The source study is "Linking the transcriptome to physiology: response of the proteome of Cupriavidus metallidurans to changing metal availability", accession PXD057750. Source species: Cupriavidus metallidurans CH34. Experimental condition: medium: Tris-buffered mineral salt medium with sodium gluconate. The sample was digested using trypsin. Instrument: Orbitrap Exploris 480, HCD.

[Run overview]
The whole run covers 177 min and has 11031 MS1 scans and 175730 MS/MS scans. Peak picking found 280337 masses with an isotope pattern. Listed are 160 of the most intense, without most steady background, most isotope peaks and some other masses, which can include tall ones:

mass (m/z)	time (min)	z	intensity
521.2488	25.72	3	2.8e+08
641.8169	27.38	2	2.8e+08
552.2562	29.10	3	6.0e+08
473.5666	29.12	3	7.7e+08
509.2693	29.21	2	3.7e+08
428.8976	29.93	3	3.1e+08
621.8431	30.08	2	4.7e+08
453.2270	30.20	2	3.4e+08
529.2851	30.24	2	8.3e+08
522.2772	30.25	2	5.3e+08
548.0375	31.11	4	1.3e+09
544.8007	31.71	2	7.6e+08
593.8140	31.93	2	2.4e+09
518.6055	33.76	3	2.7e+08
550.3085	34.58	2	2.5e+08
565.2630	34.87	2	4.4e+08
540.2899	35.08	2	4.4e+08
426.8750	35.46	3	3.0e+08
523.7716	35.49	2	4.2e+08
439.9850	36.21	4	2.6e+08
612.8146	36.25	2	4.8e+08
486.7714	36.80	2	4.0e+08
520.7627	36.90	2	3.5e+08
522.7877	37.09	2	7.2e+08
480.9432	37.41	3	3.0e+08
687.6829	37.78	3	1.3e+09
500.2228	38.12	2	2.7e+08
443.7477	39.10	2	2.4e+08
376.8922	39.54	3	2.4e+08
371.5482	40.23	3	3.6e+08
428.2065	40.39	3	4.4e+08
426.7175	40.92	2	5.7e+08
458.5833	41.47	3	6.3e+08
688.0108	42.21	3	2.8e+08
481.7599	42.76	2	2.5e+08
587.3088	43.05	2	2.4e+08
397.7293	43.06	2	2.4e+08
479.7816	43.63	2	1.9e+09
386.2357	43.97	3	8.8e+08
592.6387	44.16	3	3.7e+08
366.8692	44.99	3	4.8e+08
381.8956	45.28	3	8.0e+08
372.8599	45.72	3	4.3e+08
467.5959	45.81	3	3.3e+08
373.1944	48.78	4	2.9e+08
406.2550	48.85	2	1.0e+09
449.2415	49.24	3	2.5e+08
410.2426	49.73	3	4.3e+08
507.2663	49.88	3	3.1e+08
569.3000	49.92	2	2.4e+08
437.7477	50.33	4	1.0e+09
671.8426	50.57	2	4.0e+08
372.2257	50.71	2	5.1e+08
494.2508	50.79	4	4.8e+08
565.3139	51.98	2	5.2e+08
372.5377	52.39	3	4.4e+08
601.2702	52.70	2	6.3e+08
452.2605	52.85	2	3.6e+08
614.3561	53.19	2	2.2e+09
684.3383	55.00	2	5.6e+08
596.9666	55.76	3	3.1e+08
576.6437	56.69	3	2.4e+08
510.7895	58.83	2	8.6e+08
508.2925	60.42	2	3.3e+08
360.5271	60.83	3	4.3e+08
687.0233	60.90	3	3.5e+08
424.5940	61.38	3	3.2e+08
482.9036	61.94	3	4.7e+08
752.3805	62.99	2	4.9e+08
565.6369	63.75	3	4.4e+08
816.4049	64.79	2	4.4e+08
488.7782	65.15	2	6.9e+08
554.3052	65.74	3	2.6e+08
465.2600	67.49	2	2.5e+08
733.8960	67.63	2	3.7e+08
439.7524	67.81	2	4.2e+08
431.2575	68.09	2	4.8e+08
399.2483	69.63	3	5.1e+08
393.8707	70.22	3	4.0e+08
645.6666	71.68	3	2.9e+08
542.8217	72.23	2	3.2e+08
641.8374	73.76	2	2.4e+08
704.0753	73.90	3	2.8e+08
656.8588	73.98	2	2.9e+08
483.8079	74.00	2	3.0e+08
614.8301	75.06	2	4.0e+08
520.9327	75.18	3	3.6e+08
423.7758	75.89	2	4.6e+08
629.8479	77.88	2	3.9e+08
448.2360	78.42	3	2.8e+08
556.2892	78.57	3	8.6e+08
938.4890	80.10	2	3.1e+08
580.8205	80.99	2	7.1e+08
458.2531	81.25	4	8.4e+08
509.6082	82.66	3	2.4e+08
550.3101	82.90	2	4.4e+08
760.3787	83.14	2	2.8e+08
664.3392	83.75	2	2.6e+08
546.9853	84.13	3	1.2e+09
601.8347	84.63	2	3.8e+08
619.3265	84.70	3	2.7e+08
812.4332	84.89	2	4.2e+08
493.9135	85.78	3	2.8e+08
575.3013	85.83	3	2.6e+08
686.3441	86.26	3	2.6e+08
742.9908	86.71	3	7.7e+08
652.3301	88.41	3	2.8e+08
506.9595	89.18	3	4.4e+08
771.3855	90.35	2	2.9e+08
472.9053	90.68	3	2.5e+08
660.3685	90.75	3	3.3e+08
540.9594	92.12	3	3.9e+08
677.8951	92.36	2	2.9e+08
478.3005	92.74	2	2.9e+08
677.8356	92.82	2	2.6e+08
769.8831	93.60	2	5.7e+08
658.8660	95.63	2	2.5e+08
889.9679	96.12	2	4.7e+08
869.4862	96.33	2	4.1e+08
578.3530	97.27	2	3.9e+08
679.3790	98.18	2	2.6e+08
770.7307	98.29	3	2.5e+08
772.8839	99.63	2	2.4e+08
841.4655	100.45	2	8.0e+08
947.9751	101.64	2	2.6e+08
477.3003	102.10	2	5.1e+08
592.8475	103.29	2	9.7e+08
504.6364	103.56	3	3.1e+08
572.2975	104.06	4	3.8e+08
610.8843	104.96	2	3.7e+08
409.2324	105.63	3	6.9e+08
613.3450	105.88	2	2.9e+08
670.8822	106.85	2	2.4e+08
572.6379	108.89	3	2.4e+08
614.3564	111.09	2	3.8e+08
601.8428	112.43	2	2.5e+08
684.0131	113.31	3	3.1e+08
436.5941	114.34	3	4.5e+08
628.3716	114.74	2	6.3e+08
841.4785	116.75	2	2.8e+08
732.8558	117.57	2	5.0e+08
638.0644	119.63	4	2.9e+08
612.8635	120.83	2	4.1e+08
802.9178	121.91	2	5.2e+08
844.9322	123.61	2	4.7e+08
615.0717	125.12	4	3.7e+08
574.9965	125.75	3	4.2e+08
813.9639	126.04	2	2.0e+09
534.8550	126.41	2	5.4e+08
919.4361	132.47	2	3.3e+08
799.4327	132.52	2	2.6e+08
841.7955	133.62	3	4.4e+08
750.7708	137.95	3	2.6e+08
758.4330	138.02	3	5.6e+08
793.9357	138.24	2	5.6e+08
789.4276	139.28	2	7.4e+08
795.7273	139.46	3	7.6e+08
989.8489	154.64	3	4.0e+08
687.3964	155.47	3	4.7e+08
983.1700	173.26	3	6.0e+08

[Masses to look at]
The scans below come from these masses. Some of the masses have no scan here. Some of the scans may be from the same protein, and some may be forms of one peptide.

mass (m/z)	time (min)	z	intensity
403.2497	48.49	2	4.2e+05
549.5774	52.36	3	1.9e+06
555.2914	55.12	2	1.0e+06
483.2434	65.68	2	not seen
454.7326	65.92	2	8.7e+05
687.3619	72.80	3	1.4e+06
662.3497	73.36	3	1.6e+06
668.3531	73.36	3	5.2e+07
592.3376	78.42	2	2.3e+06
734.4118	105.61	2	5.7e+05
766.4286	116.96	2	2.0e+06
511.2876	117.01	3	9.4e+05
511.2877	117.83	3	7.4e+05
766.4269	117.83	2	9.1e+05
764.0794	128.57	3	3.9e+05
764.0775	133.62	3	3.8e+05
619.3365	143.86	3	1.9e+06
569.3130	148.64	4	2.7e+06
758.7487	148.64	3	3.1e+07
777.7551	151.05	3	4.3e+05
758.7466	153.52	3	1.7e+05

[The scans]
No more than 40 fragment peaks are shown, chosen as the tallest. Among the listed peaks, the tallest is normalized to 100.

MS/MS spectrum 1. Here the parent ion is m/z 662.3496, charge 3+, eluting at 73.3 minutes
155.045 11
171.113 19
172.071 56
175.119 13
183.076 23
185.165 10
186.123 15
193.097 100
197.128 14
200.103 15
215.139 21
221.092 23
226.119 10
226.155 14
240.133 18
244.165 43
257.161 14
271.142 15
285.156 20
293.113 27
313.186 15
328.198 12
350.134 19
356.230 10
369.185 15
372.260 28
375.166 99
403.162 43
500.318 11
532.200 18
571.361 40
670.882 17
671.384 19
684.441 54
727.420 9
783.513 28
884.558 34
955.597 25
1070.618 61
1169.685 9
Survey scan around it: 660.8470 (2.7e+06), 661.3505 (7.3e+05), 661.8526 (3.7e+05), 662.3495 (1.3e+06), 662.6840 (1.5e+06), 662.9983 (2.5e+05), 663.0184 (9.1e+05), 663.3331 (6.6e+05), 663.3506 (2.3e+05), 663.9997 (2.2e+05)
Potential peptides: {"(pyro)-EAGYEIGNVDATVIAQKPK": "75%"}
Matched peaks: 171.113 internal IG, 172.071 internal GN, 183.076 b2, 193.097 internal GY-CO, 200.103 internal AQ, 221.092 internal GY, 226.155 y2-H2O, 244.165 y2, 257.161 internal QK, 271.142 internal GNV, 285.156 internal IGN, 293.113 internal YE, 313.186 internal IAQ, 328.198 internal AQK, 350.134 internal GYE, 372.260 y3, 375.166 a4, 403.162 b4, 500.318 y4, 532.200 b5, 571.361 y5, 670.882 y13^2, 671.384 y13^2 isotope, 684.441 y6, 727.420 y14^2, 783.513 y7, 884.558 y8, 955.597 y9, 1070.618 y10, 1169.685 y11

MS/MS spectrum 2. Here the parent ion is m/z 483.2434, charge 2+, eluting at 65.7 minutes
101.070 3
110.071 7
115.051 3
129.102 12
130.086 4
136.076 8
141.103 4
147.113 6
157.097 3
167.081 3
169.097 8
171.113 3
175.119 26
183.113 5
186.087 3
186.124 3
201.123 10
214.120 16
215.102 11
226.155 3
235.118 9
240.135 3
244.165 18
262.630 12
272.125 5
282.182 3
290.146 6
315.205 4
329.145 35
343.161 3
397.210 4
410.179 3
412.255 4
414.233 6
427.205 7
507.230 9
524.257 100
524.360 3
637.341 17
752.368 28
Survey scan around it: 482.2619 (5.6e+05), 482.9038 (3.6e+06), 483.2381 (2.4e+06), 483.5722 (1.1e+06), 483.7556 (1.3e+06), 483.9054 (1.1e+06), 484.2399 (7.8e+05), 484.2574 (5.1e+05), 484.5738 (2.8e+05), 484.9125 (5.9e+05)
Potential peptides: {"GGVDIPHDR": "99%"}
Matched peaks: 110.071 imm(H), 115.051 b2, 129.102 internal GV-CO, 157.097 internal GV, 175.119 y1, 186.124 a3, 214.120 b3, 215.102 internal VD, 235.118 internal PH, 262.630 y4^2, 272.125 internal GVD, 290.146 y2, 329.145 b4, 410.179 y3-NH3, 427.205 y3, 507.230 y4-NH3, 524.257 y4, 637.341 y5, 752.368 y6

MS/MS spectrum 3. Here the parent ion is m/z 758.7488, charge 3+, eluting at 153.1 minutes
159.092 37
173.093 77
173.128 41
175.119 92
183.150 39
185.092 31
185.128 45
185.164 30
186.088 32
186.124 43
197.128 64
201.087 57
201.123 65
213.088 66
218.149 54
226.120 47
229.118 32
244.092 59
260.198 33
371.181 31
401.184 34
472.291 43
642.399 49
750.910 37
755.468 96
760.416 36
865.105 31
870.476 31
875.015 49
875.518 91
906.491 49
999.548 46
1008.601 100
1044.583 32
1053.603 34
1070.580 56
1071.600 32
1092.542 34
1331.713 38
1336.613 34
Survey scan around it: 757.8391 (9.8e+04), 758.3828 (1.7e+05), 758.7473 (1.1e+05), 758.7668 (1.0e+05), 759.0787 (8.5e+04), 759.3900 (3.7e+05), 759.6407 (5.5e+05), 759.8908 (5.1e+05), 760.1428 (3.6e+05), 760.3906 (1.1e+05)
Potential peptides: {"LAPHISGMVANLAEDLGLPVTR": "90%"}
Matched peaks: 175.119 y1, 185.128 b2, 472.291 y4, 642.399 y6, 755.468 y7, 906.491 b9, 999.548 y9, 1070.580 y10

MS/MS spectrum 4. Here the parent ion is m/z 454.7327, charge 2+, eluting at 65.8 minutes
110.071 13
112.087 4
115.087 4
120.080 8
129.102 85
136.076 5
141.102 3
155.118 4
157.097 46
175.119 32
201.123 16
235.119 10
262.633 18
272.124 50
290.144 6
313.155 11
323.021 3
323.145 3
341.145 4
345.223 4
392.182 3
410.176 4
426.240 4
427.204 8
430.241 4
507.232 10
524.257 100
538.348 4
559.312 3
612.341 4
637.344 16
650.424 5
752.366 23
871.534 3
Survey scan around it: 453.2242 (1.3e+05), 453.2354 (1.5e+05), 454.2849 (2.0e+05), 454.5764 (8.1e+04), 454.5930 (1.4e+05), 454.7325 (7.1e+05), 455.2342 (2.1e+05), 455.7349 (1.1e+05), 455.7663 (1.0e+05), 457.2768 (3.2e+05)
Compared with scan 2, the neutral mass is about 57.02 Da lighter. Recurring here: scan 2's y1, y2, y3, y4, y4^2, y5 and y6. Shifted by that mass: that scan's b3 to 157.097 (b2 here), b4 to 272.124 (b3 here).
Potential peptides: {"GVDIPHDR": "99%"}
Matched peaks: 110.071 imm(H), 112.087 imm(R-NH3), 129.102 a2, 157.097 b2, 175.119 y1, 235.119 internal PH, 262.633 y4^2, 272.124 b3, 290.144 y2, 410.176 y3-NH3, 427.204 y3, 507.232 y4-NH3, 524.257 y4, 637.344 y5, 752.366 y6

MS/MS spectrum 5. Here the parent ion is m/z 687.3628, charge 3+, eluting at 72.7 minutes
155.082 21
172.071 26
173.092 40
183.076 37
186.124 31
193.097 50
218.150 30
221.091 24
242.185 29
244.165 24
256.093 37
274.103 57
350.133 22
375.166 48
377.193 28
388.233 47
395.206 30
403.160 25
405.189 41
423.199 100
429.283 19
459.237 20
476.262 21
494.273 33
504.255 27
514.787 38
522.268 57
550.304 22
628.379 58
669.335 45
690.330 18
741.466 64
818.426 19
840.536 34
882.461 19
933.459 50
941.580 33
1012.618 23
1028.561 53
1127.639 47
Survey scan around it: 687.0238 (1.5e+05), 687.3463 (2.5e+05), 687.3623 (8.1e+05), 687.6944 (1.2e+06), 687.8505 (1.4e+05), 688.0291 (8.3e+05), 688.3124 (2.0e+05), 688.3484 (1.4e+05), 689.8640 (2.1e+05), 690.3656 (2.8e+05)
Potential peptides: {"EAGYEIGNVDATVIAQK(cam)PK": "40%"}
Matched peaks: 173.092 a2, 183.076 b2-H2O, 244.165 y2, 350.133 internal GYE, 403.160 b4-H2O, 429.283 y3, 628.379 y5, 741.466 y6, 840.536 y7, 941.580 y8, 1012.618 y9, 1127.639 y10

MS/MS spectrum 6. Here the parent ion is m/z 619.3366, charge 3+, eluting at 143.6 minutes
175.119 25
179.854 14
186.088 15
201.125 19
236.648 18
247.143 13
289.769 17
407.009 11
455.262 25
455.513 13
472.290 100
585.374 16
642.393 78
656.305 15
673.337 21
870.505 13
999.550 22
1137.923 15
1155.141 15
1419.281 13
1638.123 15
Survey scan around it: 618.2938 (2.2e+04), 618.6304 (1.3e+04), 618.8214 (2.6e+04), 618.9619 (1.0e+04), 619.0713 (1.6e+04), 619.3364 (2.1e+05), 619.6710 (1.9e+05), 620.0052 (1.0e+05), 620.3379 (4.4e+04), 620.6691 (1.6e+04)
Against scan 3, this peptide measures about 418.24 Da lighter. Recurring here: that scan's y1, y4, y6 and y9.
Potential peptides: {"ISGMVANLAEDLGLPVTR": "90%"}
Matched peaks: 175.119 y1, 186.088 internal AN, 201.125 b2, 236.648 y4^2, 455.262 y4-NH3, 472.290 y4, 585.374 y5, 642.393 y6, 656.305 b7-NH3, 673.337 b7, 870.505 y8, 999.550 y9

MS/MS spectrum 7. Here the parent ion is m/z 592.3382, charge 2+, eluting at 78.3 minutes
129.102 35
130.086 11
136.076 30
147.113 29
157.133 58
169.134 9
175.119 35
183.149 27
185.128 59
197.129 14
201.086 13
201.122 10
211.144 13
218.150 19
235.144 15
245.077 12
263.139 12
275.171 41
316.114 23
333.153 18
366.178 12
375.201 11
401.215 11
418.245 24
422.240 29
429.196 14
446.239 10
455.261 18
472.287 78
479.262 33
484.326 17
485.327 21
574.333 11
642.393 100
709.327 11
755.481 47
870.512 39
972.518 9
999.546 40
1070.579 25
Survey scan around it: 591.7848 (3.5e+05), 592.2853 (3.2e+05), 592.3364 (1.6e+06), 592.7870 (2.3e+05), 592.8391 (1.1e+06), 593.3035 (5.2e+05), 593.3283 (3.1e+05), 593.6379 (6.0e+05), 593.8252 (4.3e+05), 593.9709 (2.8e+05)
Against scan 6, this peptide measures about 672.33 Da lighter. Recurring here: scan 6's y1, y4, y6, y8 and y9.
Potential peptides: {"LAEDLGLPVTR": "99%"}
Matched peaks: 157.133 a2, 169.134 internal PV-CO, 175.119 y1, 183.149 internal LP-CO, 185.128 b2, 197.129 internal PV, 201.086 internal AE, 201.122 internal VT, 211.144 internal LP, 245.077 internal ED, 316.114 internal AED, 429.196 b4, 455.261 y4-NH3, 472.287 y4, 642.393 y6, 755.481 y7, 870.512 y8, 999.546 y9, 1070.579 y10

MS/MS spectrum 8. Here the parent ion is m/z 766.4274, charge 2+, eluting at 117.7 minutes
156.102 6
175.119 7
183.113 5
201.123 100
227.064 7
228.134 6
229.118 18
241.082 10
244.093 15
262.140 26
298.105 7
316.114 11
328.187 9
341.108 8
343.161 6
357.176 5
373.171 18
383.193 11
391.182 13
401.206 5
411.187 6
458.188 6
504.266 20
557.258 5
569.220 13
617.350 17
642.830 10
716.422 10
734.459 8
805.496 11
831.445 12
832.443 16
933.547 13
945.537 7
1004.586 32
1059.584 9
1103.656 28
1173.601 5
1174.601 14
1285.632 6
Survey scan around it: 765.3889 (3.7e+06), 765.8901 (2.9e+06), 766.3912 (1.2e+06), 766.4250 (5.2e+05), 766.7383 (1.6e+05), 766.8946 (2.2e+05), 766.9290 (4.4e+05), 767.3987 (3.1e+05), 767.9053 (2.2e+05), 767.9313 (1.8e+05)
Potential peptides: {"EEGIVAQAAVLIYR": "99%"}
Matched peaks: 175.119 y1, 241.082 b2-H2O, 298.105 b3-H2O, 316.114 b3, 411.187 b4-H2O, 734.459 y6, 805.496 y7, 933.547 y8, 1004.586 y9, 1103.656 y10
Probably co-isolated: DIQDNLDVLLEDK (2+, m/z 765.39): 229.118 b2, 262.140 y2, 357.176 b3, 391.182 y3, 504.266 y4, 617.350 y5, 716.422 y6, 831.445 y7, 1173.601 y10

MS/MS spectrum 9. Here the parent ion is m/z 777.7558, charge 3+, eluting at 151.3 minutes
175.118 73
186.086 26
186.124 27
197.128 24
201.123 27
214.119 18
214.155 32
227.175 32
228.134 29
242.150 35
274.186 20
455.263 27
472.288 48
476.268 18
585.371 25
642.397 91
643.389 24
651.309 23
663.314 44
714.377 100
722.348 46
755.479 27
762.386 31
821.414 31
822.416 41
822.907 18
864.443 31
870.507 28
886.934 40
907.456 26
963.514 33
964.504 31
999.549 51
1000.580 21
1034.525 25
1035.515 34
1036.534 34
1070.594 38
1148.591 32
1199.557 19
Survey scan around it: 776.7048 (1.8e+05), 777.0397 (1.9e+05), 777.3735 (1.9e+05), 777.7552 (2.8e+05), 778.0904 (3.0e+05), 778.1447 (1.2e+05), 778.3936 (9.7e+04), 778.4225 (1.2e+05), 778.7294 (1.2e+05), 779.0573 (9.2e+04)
Relative to scan 3, the neutral mass is about 57.02 Da heavier. The peaks in common include scan 3's y1, y4, y6, y7, y9 and y10. Shifted by that mass: scan 3's b2 to 242.150, b9 to 963.514.
Potential peptides: {"(cam)-LAPHISGMVANLAEDLGLPVTR": "60%", "LAPH(cam)ISGMVANLAEDLGLPVTR": "10%"}
Matched peaks, taking the likeliest candidate: 175.118 y1, 186.086 internal AN, 197.128 internal PV, 201.123 internal IS, 214.155 a2, 228.134 y4-NH3^2, 242.150 b2, 455.263 y4-NH3, 472.288 y4, 476.268 b4, 585.371 y5, 642.397 y6, 755.479 y7, 864.443 b8, 870.507 y8, 963.514 b9, 999.549 y9, 1036.534 y20-H2O^2, 1070.594 y10, 1148.591 b11

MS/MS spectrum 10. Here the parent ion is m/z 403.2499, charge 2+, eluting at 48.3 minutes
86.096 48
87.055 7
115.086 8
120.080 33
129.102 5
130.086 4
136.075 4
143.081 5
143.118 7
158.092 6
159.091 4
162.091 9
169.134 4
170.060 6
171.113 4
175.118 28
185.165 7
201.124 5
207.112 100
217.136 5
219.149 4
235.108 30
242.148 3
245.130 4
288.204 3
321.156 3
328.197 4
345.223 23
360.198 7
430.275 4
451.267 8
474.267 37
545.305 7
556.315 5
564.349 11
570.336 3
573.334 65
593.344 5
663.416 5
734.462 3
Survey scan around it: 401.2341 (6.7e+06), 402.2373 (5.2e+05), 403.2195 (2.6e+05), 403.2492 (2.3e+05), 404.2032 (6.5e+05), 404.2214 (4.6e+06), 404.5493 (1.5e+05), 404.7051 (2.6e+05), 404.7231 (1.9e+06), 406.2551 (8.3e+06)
Potential peptides: {"AAVLIYR": "98%"}
Matched peaks: 86.096 imm(L/I), 115.086 a2, 136.075 imm(Y), 143.081 b2, 158.092 y1-NH3, 175.118 y1, 242.148 b3, 321.156 y2-NH3, 451.267 y3, 564.349 y4, 663.416 y5, 734.462 y6

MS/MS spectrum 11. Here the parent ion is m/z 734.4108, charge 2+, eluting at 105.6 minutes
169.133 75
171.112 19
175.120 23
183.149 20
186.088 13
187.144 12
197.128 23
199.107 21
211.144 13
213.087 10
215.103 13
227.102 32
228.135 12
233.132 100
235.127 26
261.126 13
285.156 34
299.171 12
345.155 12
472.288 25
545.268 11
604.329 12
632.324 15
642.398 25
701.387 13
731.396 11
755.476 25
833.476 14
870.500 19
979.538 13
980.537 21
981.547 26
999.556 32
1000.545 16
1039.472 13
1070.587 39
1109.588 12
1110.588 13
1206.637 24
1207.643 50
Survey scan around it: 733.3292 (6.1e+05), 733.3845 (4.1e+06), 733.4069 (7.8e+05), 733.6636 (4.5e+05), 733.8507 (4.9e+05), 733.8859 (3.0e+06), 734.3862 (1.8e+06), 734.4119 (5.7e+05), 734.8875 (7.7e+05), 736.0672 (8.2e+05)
Against scan 7, this peptide measures about 284.15 Da heavier. The peaks in common include that scan's y1, y4, y6, y7, y8, y9 and y10.
Potential peptides: {"VANLAEDLGLPVTR": "99%"}
Matched peaks: 171.112 b2, 175.120 y1, 285.156 b3, 299.171 internal ANL, 472.288 y4, 642.398 y6, 755.476 y7, 870.500 y8, 981.547 y9-H2O, 999.556 y9, 1070.587 y10

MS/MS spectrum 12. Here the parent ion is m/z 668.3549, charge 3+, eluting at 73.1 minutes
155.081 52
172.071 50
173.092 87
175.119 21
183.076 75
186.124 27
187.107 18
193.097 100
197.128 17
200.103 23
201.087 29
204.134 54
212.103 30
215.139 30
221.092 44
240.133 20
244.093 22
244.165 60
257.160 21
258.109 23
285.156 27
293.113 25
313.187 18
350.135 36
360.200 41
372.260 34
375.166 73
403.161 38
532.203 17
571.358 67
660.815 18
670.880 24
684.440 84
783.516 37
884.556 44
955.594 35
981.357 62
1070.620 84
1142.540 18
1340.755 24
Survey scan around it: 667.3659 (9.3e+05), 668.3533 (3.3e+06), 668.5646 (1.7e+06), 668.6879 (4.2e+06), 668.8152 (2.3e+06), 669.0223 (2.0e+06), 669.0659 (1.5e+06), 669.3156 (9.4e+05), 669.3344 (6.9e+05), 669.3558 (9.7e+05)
Potential peptides: {"EAGYEIGNVDATVIAQKPK": "99%"}
Matched peaks: 172.071 internal GN, 173.092 a2, 183.076 b2-H2O, 193.097 internal GY-CO, 200.103 internal AQ, 201.087 b2, 221.092 internal GY, 244.165 y2, 257.160 internal QK, 258.109 b3, 285.156 internal IGN, 293.113 internal YE, 313.187 internal IAQ, 350.135 internal GYE, 372.260 y3, 403.161 b4-H2O, 532.203 b5-H2O, 571.358 y5, 670.880 y13^2, 684.440 y6, 783.516 y7, 884.556 y8, 955.594 y9, 1070.620 y10, 1340.755 y13

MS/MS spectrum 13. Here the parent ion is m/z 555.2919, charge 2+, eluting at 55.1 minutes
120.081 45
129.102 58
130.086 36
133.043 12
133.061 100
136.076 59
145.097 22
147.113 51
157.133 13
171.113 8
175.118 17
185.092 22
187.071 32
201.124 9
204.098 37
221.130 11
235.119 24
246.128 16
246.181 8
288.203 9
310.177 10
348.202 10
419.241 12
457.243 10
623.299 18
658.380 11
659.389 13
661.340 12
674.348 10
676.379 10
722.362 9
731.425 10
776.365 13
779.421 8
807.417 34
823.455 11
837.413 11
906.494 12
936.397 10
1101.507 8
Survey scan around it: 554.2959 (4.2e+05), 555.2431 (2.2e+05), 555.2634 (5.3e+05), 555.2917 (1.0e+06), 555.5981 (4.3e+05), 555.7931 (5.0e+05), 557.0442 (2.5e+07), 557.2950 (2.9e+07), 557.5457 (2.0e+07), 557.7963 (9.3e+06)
Potential peptides: {"LAPHISGMVAN": "99%"}
Matched peaks: 133.061 y1, 157.133 a2, 187.071 y2-NH3, 204.098 y2, 348.202 internal PHI, 419.241 b4, 623.299 internal PHISGM, 676.379 b7, 779.421 a8, 807.417 b8, 906.494 b9

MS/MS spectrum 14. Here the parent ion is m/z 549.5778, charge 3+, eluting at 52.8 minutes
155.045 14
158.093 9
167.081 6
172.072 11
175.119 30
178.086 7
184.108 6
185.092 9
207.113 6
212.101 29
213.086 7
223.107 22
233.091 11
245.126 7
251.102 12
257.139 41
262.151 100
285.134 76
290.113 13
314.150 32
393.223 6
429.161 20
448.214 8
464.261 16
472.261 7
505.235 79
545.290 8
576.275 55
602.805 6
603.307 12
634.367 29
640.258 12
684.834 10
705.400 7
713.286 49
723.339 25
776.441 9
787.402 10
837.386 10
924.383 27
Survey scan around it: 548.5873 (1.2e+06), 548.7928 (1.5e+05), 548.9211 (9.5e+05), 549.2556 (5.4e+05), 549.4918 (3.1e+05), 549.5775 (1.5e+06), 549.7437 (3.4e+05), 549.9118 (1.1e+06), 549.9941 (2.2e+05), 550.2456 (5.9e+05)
Potential peptides: {"HFPDTDPNFAGADSR": "99%"}
Matched peaks: 158.093 y1-NH3, 175.119 y1, 184.108 internal PN-CO, 185.092 internal PD-CO, 212.101 internal PN, 213.086 internal PD, 245.126 y2-NH3, 257.139 a2, 262.151 y2, 285.134 b2, 429.161 internal PDTD, 448.214 y4, 505.235 y5, 576.275 y6, 640.258 internal PDTDPN, 713.286 b6, 723.339 y7, 837.386 y8, 924.383 b8

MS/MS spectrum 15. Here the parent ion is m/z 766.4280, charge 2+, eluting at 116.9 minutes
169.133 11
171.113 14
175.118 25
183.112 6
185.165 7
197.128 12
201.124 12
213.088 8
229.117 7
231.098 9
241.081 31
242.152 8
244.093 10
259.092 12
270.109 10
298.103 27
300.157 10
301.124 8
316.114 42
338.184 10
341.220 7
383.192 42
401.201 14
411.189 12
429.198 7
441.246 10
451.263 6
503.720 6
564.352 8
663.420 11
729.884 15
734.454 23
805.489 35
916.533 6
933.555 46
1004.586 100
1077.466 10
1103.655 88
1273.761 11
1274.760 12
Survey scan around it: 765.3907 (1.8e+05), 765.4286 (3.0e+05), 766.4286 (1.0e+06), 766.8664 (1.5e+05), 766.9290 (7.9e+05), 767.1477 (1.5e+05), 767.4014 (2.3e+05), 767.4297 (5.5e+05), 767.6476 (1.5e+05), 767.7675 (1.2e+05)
The same precursor as scan 8. Recurring here: that scan's b3, y1, y6, y7, y8, y9 and y10.
Potential peptides: {"EEGIVAQAAVLIYR": "99%"}
Matched peaks: 171.113 internal GI, 175.118 y1, 231.098 a2, 241.081 b2-H2O, 242.152 internal AAV, 259.092 b2, 298.103 b3-H2O, 300.157 internal EGI, 316.114 b3, 338.184 y2, 341.220 internal GIVA, 401.201 a4, 411.189 b4-H2O, 429.198 b4, 451.263 y3, 564.352 y4, 663.420 y5, 734.454 y6, 805.489 y7, 916.533 y8-NH3, 933.555 y8, 1004.586 y9, 1103.655 y10, 1273.761 y12, 1274.760 y12 isotope

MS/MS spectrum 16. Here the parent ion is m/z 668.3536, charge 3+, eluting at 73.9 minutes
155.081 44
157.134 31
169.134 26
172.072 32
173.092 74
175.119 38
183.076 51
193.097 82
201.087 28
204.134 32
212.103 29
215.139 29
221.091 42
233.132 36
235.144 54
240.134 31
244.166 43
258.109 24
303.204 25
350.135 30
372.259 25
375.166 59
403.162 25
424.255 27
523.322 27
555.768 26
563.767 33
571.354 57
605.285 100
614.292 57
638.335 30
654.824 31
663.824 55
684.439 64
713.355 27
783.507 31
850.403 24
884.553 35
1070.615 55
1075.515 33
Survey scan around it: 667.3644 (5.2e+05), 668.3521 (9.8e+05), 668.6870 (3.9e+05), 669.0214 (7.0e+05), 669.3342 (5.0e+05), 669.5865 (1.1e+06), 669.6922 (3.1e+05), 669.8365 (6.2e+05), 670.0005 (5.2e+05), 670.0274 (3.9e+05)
Same precursor as scan 12. Shared peaks include that scan's b3, y2, y3, y5, y6, y7, y8 and y10.
Potential peptides: {"EAGYEIGNVDATVIAQKPK": "99%"}
Matched peaks: 173.092 a2, 183.076 b2-H2O, 201.087 b2, 244.166 y2, 258.109 b3, 350.135 internal GYE, 372.259 y3, 403.162 b4-H2O, 571.354 y5, 684.439 y6, 783.507 y7, 884.553 y8, 1070.615 y10

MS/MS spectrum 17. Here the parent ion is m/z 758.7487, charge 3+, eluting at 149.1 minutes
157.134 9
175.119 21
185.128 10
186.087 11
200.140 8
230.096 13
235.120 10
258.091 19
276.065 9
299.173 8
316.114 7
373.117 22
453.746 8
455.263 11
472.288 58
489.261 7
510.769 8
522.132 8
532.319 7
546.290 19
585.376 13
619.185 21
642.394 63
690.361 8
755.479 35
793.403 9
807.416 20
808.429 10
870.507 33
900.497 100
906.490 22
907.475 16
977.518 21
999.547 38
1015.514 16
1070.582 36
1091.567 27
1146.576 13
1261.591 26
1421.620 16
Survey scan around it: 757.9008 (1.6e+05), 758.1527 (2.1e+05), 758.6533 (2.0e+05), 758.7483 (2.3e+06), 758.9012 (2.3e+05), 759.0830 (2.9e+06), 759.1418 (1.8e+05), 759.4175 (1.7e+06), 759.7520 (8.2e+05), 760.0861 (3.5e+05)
The same precursor as scan 3, but 4 min earlier. Recurring here: scan 3's b2, b9, y1, y4, y6, y7, y9 and y10.
Potential peptides: {"LAPHISGMVANLAEDLGLPVTR": "99%"}
Matched peaks: 157.134 a2, 175.119 y1, 185.128 b2, 186.087 internal AN, 235.120 internal PH, 299.173 internal ANL, 316.114 internal AED, 453.746 b9^2, 455.263 y4-NH3, 472.288 y4, 489.261 b10^2, 532.319 b5, 546.290 b11^2, 585.376 y5, 642.394 y6, 755.479 y7, 807.416 b8, 870.507 y8, 906.490 b9, 977.518 b10, 999.547 y9, 1070.582 y10, 1091.567 b11

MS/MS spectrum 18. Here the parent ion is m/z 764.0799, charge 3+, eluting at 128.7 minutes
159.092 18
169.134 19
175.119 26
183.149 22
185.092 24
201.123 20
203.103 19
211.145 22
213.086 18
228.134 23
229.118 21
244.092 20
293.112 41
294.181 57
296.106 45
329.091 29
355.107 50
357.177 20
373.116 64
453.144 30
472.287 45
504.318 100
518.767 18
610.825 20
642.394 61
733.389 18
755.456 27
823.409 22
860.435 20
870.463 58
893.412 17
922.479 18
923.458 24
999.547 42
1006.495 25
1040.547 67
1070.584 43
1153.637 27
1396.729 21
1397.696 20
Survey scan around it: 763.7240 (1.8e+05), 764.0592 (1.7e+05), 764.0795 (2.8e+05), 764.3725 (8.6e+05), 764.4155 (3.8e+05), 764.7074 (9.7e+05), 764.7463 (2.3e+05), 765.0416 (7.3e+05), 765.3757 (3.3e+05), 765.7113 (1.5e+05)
Compared with scan 3, this peptide measures about 15.99 Da heavier. Recurring here: scan 3's y1, y4, y6, y9 and y10. Moved by the same mass: that scan's b9 to 922.479.
Potential peptides: {"LAPHISGM(ox)VANLAEDLGLPVTR": "90%"}
Matched peaks: 175.119 y1, 228.134 y4-NH3^2, 472.287 y4, 610.825 b12^2, 642.394 y6, 823.409 b8, 922.479 b9, 999.547 y9, 1070.584 y10
Probably co-isolated: ETC(cam)YEVLNELGLHNDPLFK (3+, m/z 764.37): 294.181 y2, 504.318 y4, 733.389 y6, 1040.547 y9, 1153.637 y10, 1396.729 y12

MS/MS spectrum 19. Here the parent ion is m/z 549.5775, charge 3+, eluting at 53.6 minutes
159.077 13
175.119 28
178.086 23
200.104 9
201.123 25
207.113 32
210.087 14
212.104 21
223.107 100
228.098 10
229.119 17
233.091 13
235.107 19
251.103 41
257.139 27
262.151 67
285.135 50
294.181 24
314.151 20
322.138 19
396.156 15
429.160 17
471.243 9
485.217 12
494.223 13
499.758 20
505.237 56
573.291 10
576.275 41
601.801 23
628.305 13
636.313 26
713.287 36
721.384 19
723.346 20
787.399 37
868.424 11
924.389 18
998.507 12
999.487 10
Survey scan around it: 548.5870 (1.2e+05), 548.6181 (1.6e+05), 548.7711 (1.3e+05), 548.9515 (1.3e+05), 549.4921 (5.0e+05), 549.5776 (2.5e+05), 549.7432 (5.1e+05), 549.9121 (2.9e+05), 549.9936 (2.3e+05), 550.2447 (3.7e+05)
Same precursor as scan 14. The peaks in common include that scan's b2, b6, b8, y1, y2, y5, y6 and y7.
Potential peptides: {"HFPDTDPNFAGADSR": "99%"}
Matched peaks: 175.119 y1, 200.104 internal AGA, 257.139 a2, 262.151 y2, 285.135 b2, 429.160 internal PDTD, 505.237 y5, 576.275 y6, 713.287 b6, 723.346 y7, 924.389 b8

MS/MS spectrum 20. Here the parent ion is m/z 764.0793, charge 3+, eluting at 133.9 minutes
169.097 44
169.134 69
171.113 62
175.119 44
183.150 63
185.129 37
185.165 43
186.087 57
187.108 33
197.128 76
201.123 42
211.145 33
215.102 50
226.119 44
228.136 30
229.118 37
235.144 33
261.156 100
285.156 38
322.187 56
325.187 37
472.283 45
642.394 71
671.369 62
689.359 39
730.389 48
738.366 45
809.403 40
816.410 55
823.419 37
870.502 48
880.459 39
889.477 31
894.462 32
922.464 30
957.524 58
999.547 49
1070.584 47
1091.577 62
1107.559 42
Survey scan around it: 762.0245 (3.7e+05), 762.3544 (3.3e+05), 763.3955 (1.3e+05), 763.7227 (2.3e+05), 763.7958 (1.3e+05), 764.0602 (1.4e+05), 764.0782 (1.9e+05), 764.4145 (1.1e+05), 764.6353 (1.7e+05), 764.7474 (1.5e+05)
Same precursor as scan 18, but 5 min later. Recurring here: that scan's b8, y1, y4, y6, y9 and y10.
Potential peptides: {"LAPHISGM(ox)VANLAEDLGLPVTR": "90%"}
Matched peaks: 175.119 y1, 185.129 b2, 228.136 y4-NH3^2, 285.156 internal VAN, 472.283 y4, 642.394 y6, 816.410 b16-NH3^2, 823.419 b8, 870.502 y8, 999.547 y9, 1070.584 y10, 1107.559 b11

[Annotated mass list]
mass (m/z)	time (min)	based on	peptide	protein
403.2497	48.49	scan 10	AAVLIYR	ispF
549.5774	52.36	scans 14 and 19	HFPDTDPNFAGADSR	ispF
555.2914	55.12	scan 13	LAPHISGMVAN	ispF
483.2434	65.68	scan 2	GGVDIPHDR	ispF
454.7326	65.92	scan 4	GVDIPHDR	ispF
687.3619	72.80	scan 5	EAGYEIGNVDATVIAQK(cam)PK (only a guess)	ispF, if the peptide is right
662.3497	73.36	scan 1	(pyro)-EAGYEIGNVDATVIAQKPK (uncertain)	ispF, if the peptide is right
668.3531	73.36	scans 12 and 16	EAGYEIGNVDATVIAQKPK	ispF
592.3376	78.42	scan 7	LAEDLGLPVTR	ispF
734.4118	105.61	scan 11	VANLAEDLGLPVTR	ispF
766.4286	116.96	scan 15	EEGIVAQAAVLIYR	ispF
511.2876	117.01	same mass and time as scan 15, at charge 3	EEGIVAQAAVLIYR	ispF
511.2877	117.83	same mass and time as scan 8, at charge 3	EEGIVAQAAVLIYR	ispF
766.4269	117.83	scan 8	EEGIVAQAAVLIYR	ispF
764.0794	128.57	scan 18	LAPHISGM(ox)VANLAEDLGLPVTR	ispF
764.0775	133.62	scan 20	LAPHISGM(ox)VANLAEDLGLPVTR	ispF
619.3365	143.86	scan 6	ISGMVANLAEDLGLPVTR	ispF
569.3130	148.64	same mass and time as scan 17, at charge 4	LAPHISGMVANLAEDLGLPVTR	ispF
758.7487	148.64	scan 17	LAPHISGMVANLAEDLGLPVTR	ispF
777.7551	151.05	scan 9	(cam)-LAPHISGMVANLAEDLGLPVTR (uncertain)	ispF, if the peptide is right
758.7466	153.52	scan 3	LAPHISGMVANLAEDLGLPVTR	ispF

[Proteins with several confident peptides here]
- Scans 2, 3, 4, 6, 7, 8, 10, 11, 12, 13, 14, 15, 16, 17, 18, 19 and 20: 11 peptides of 2-C-methyl-D-erythritol 2,4-cyclodiphosphate synthase (ispF, Q1LLZ4). These scans cover residues 26-34, 65-79, 91-131 and 148-161 of its 168 residues. Scans 1, 5 and 9 may belong here too.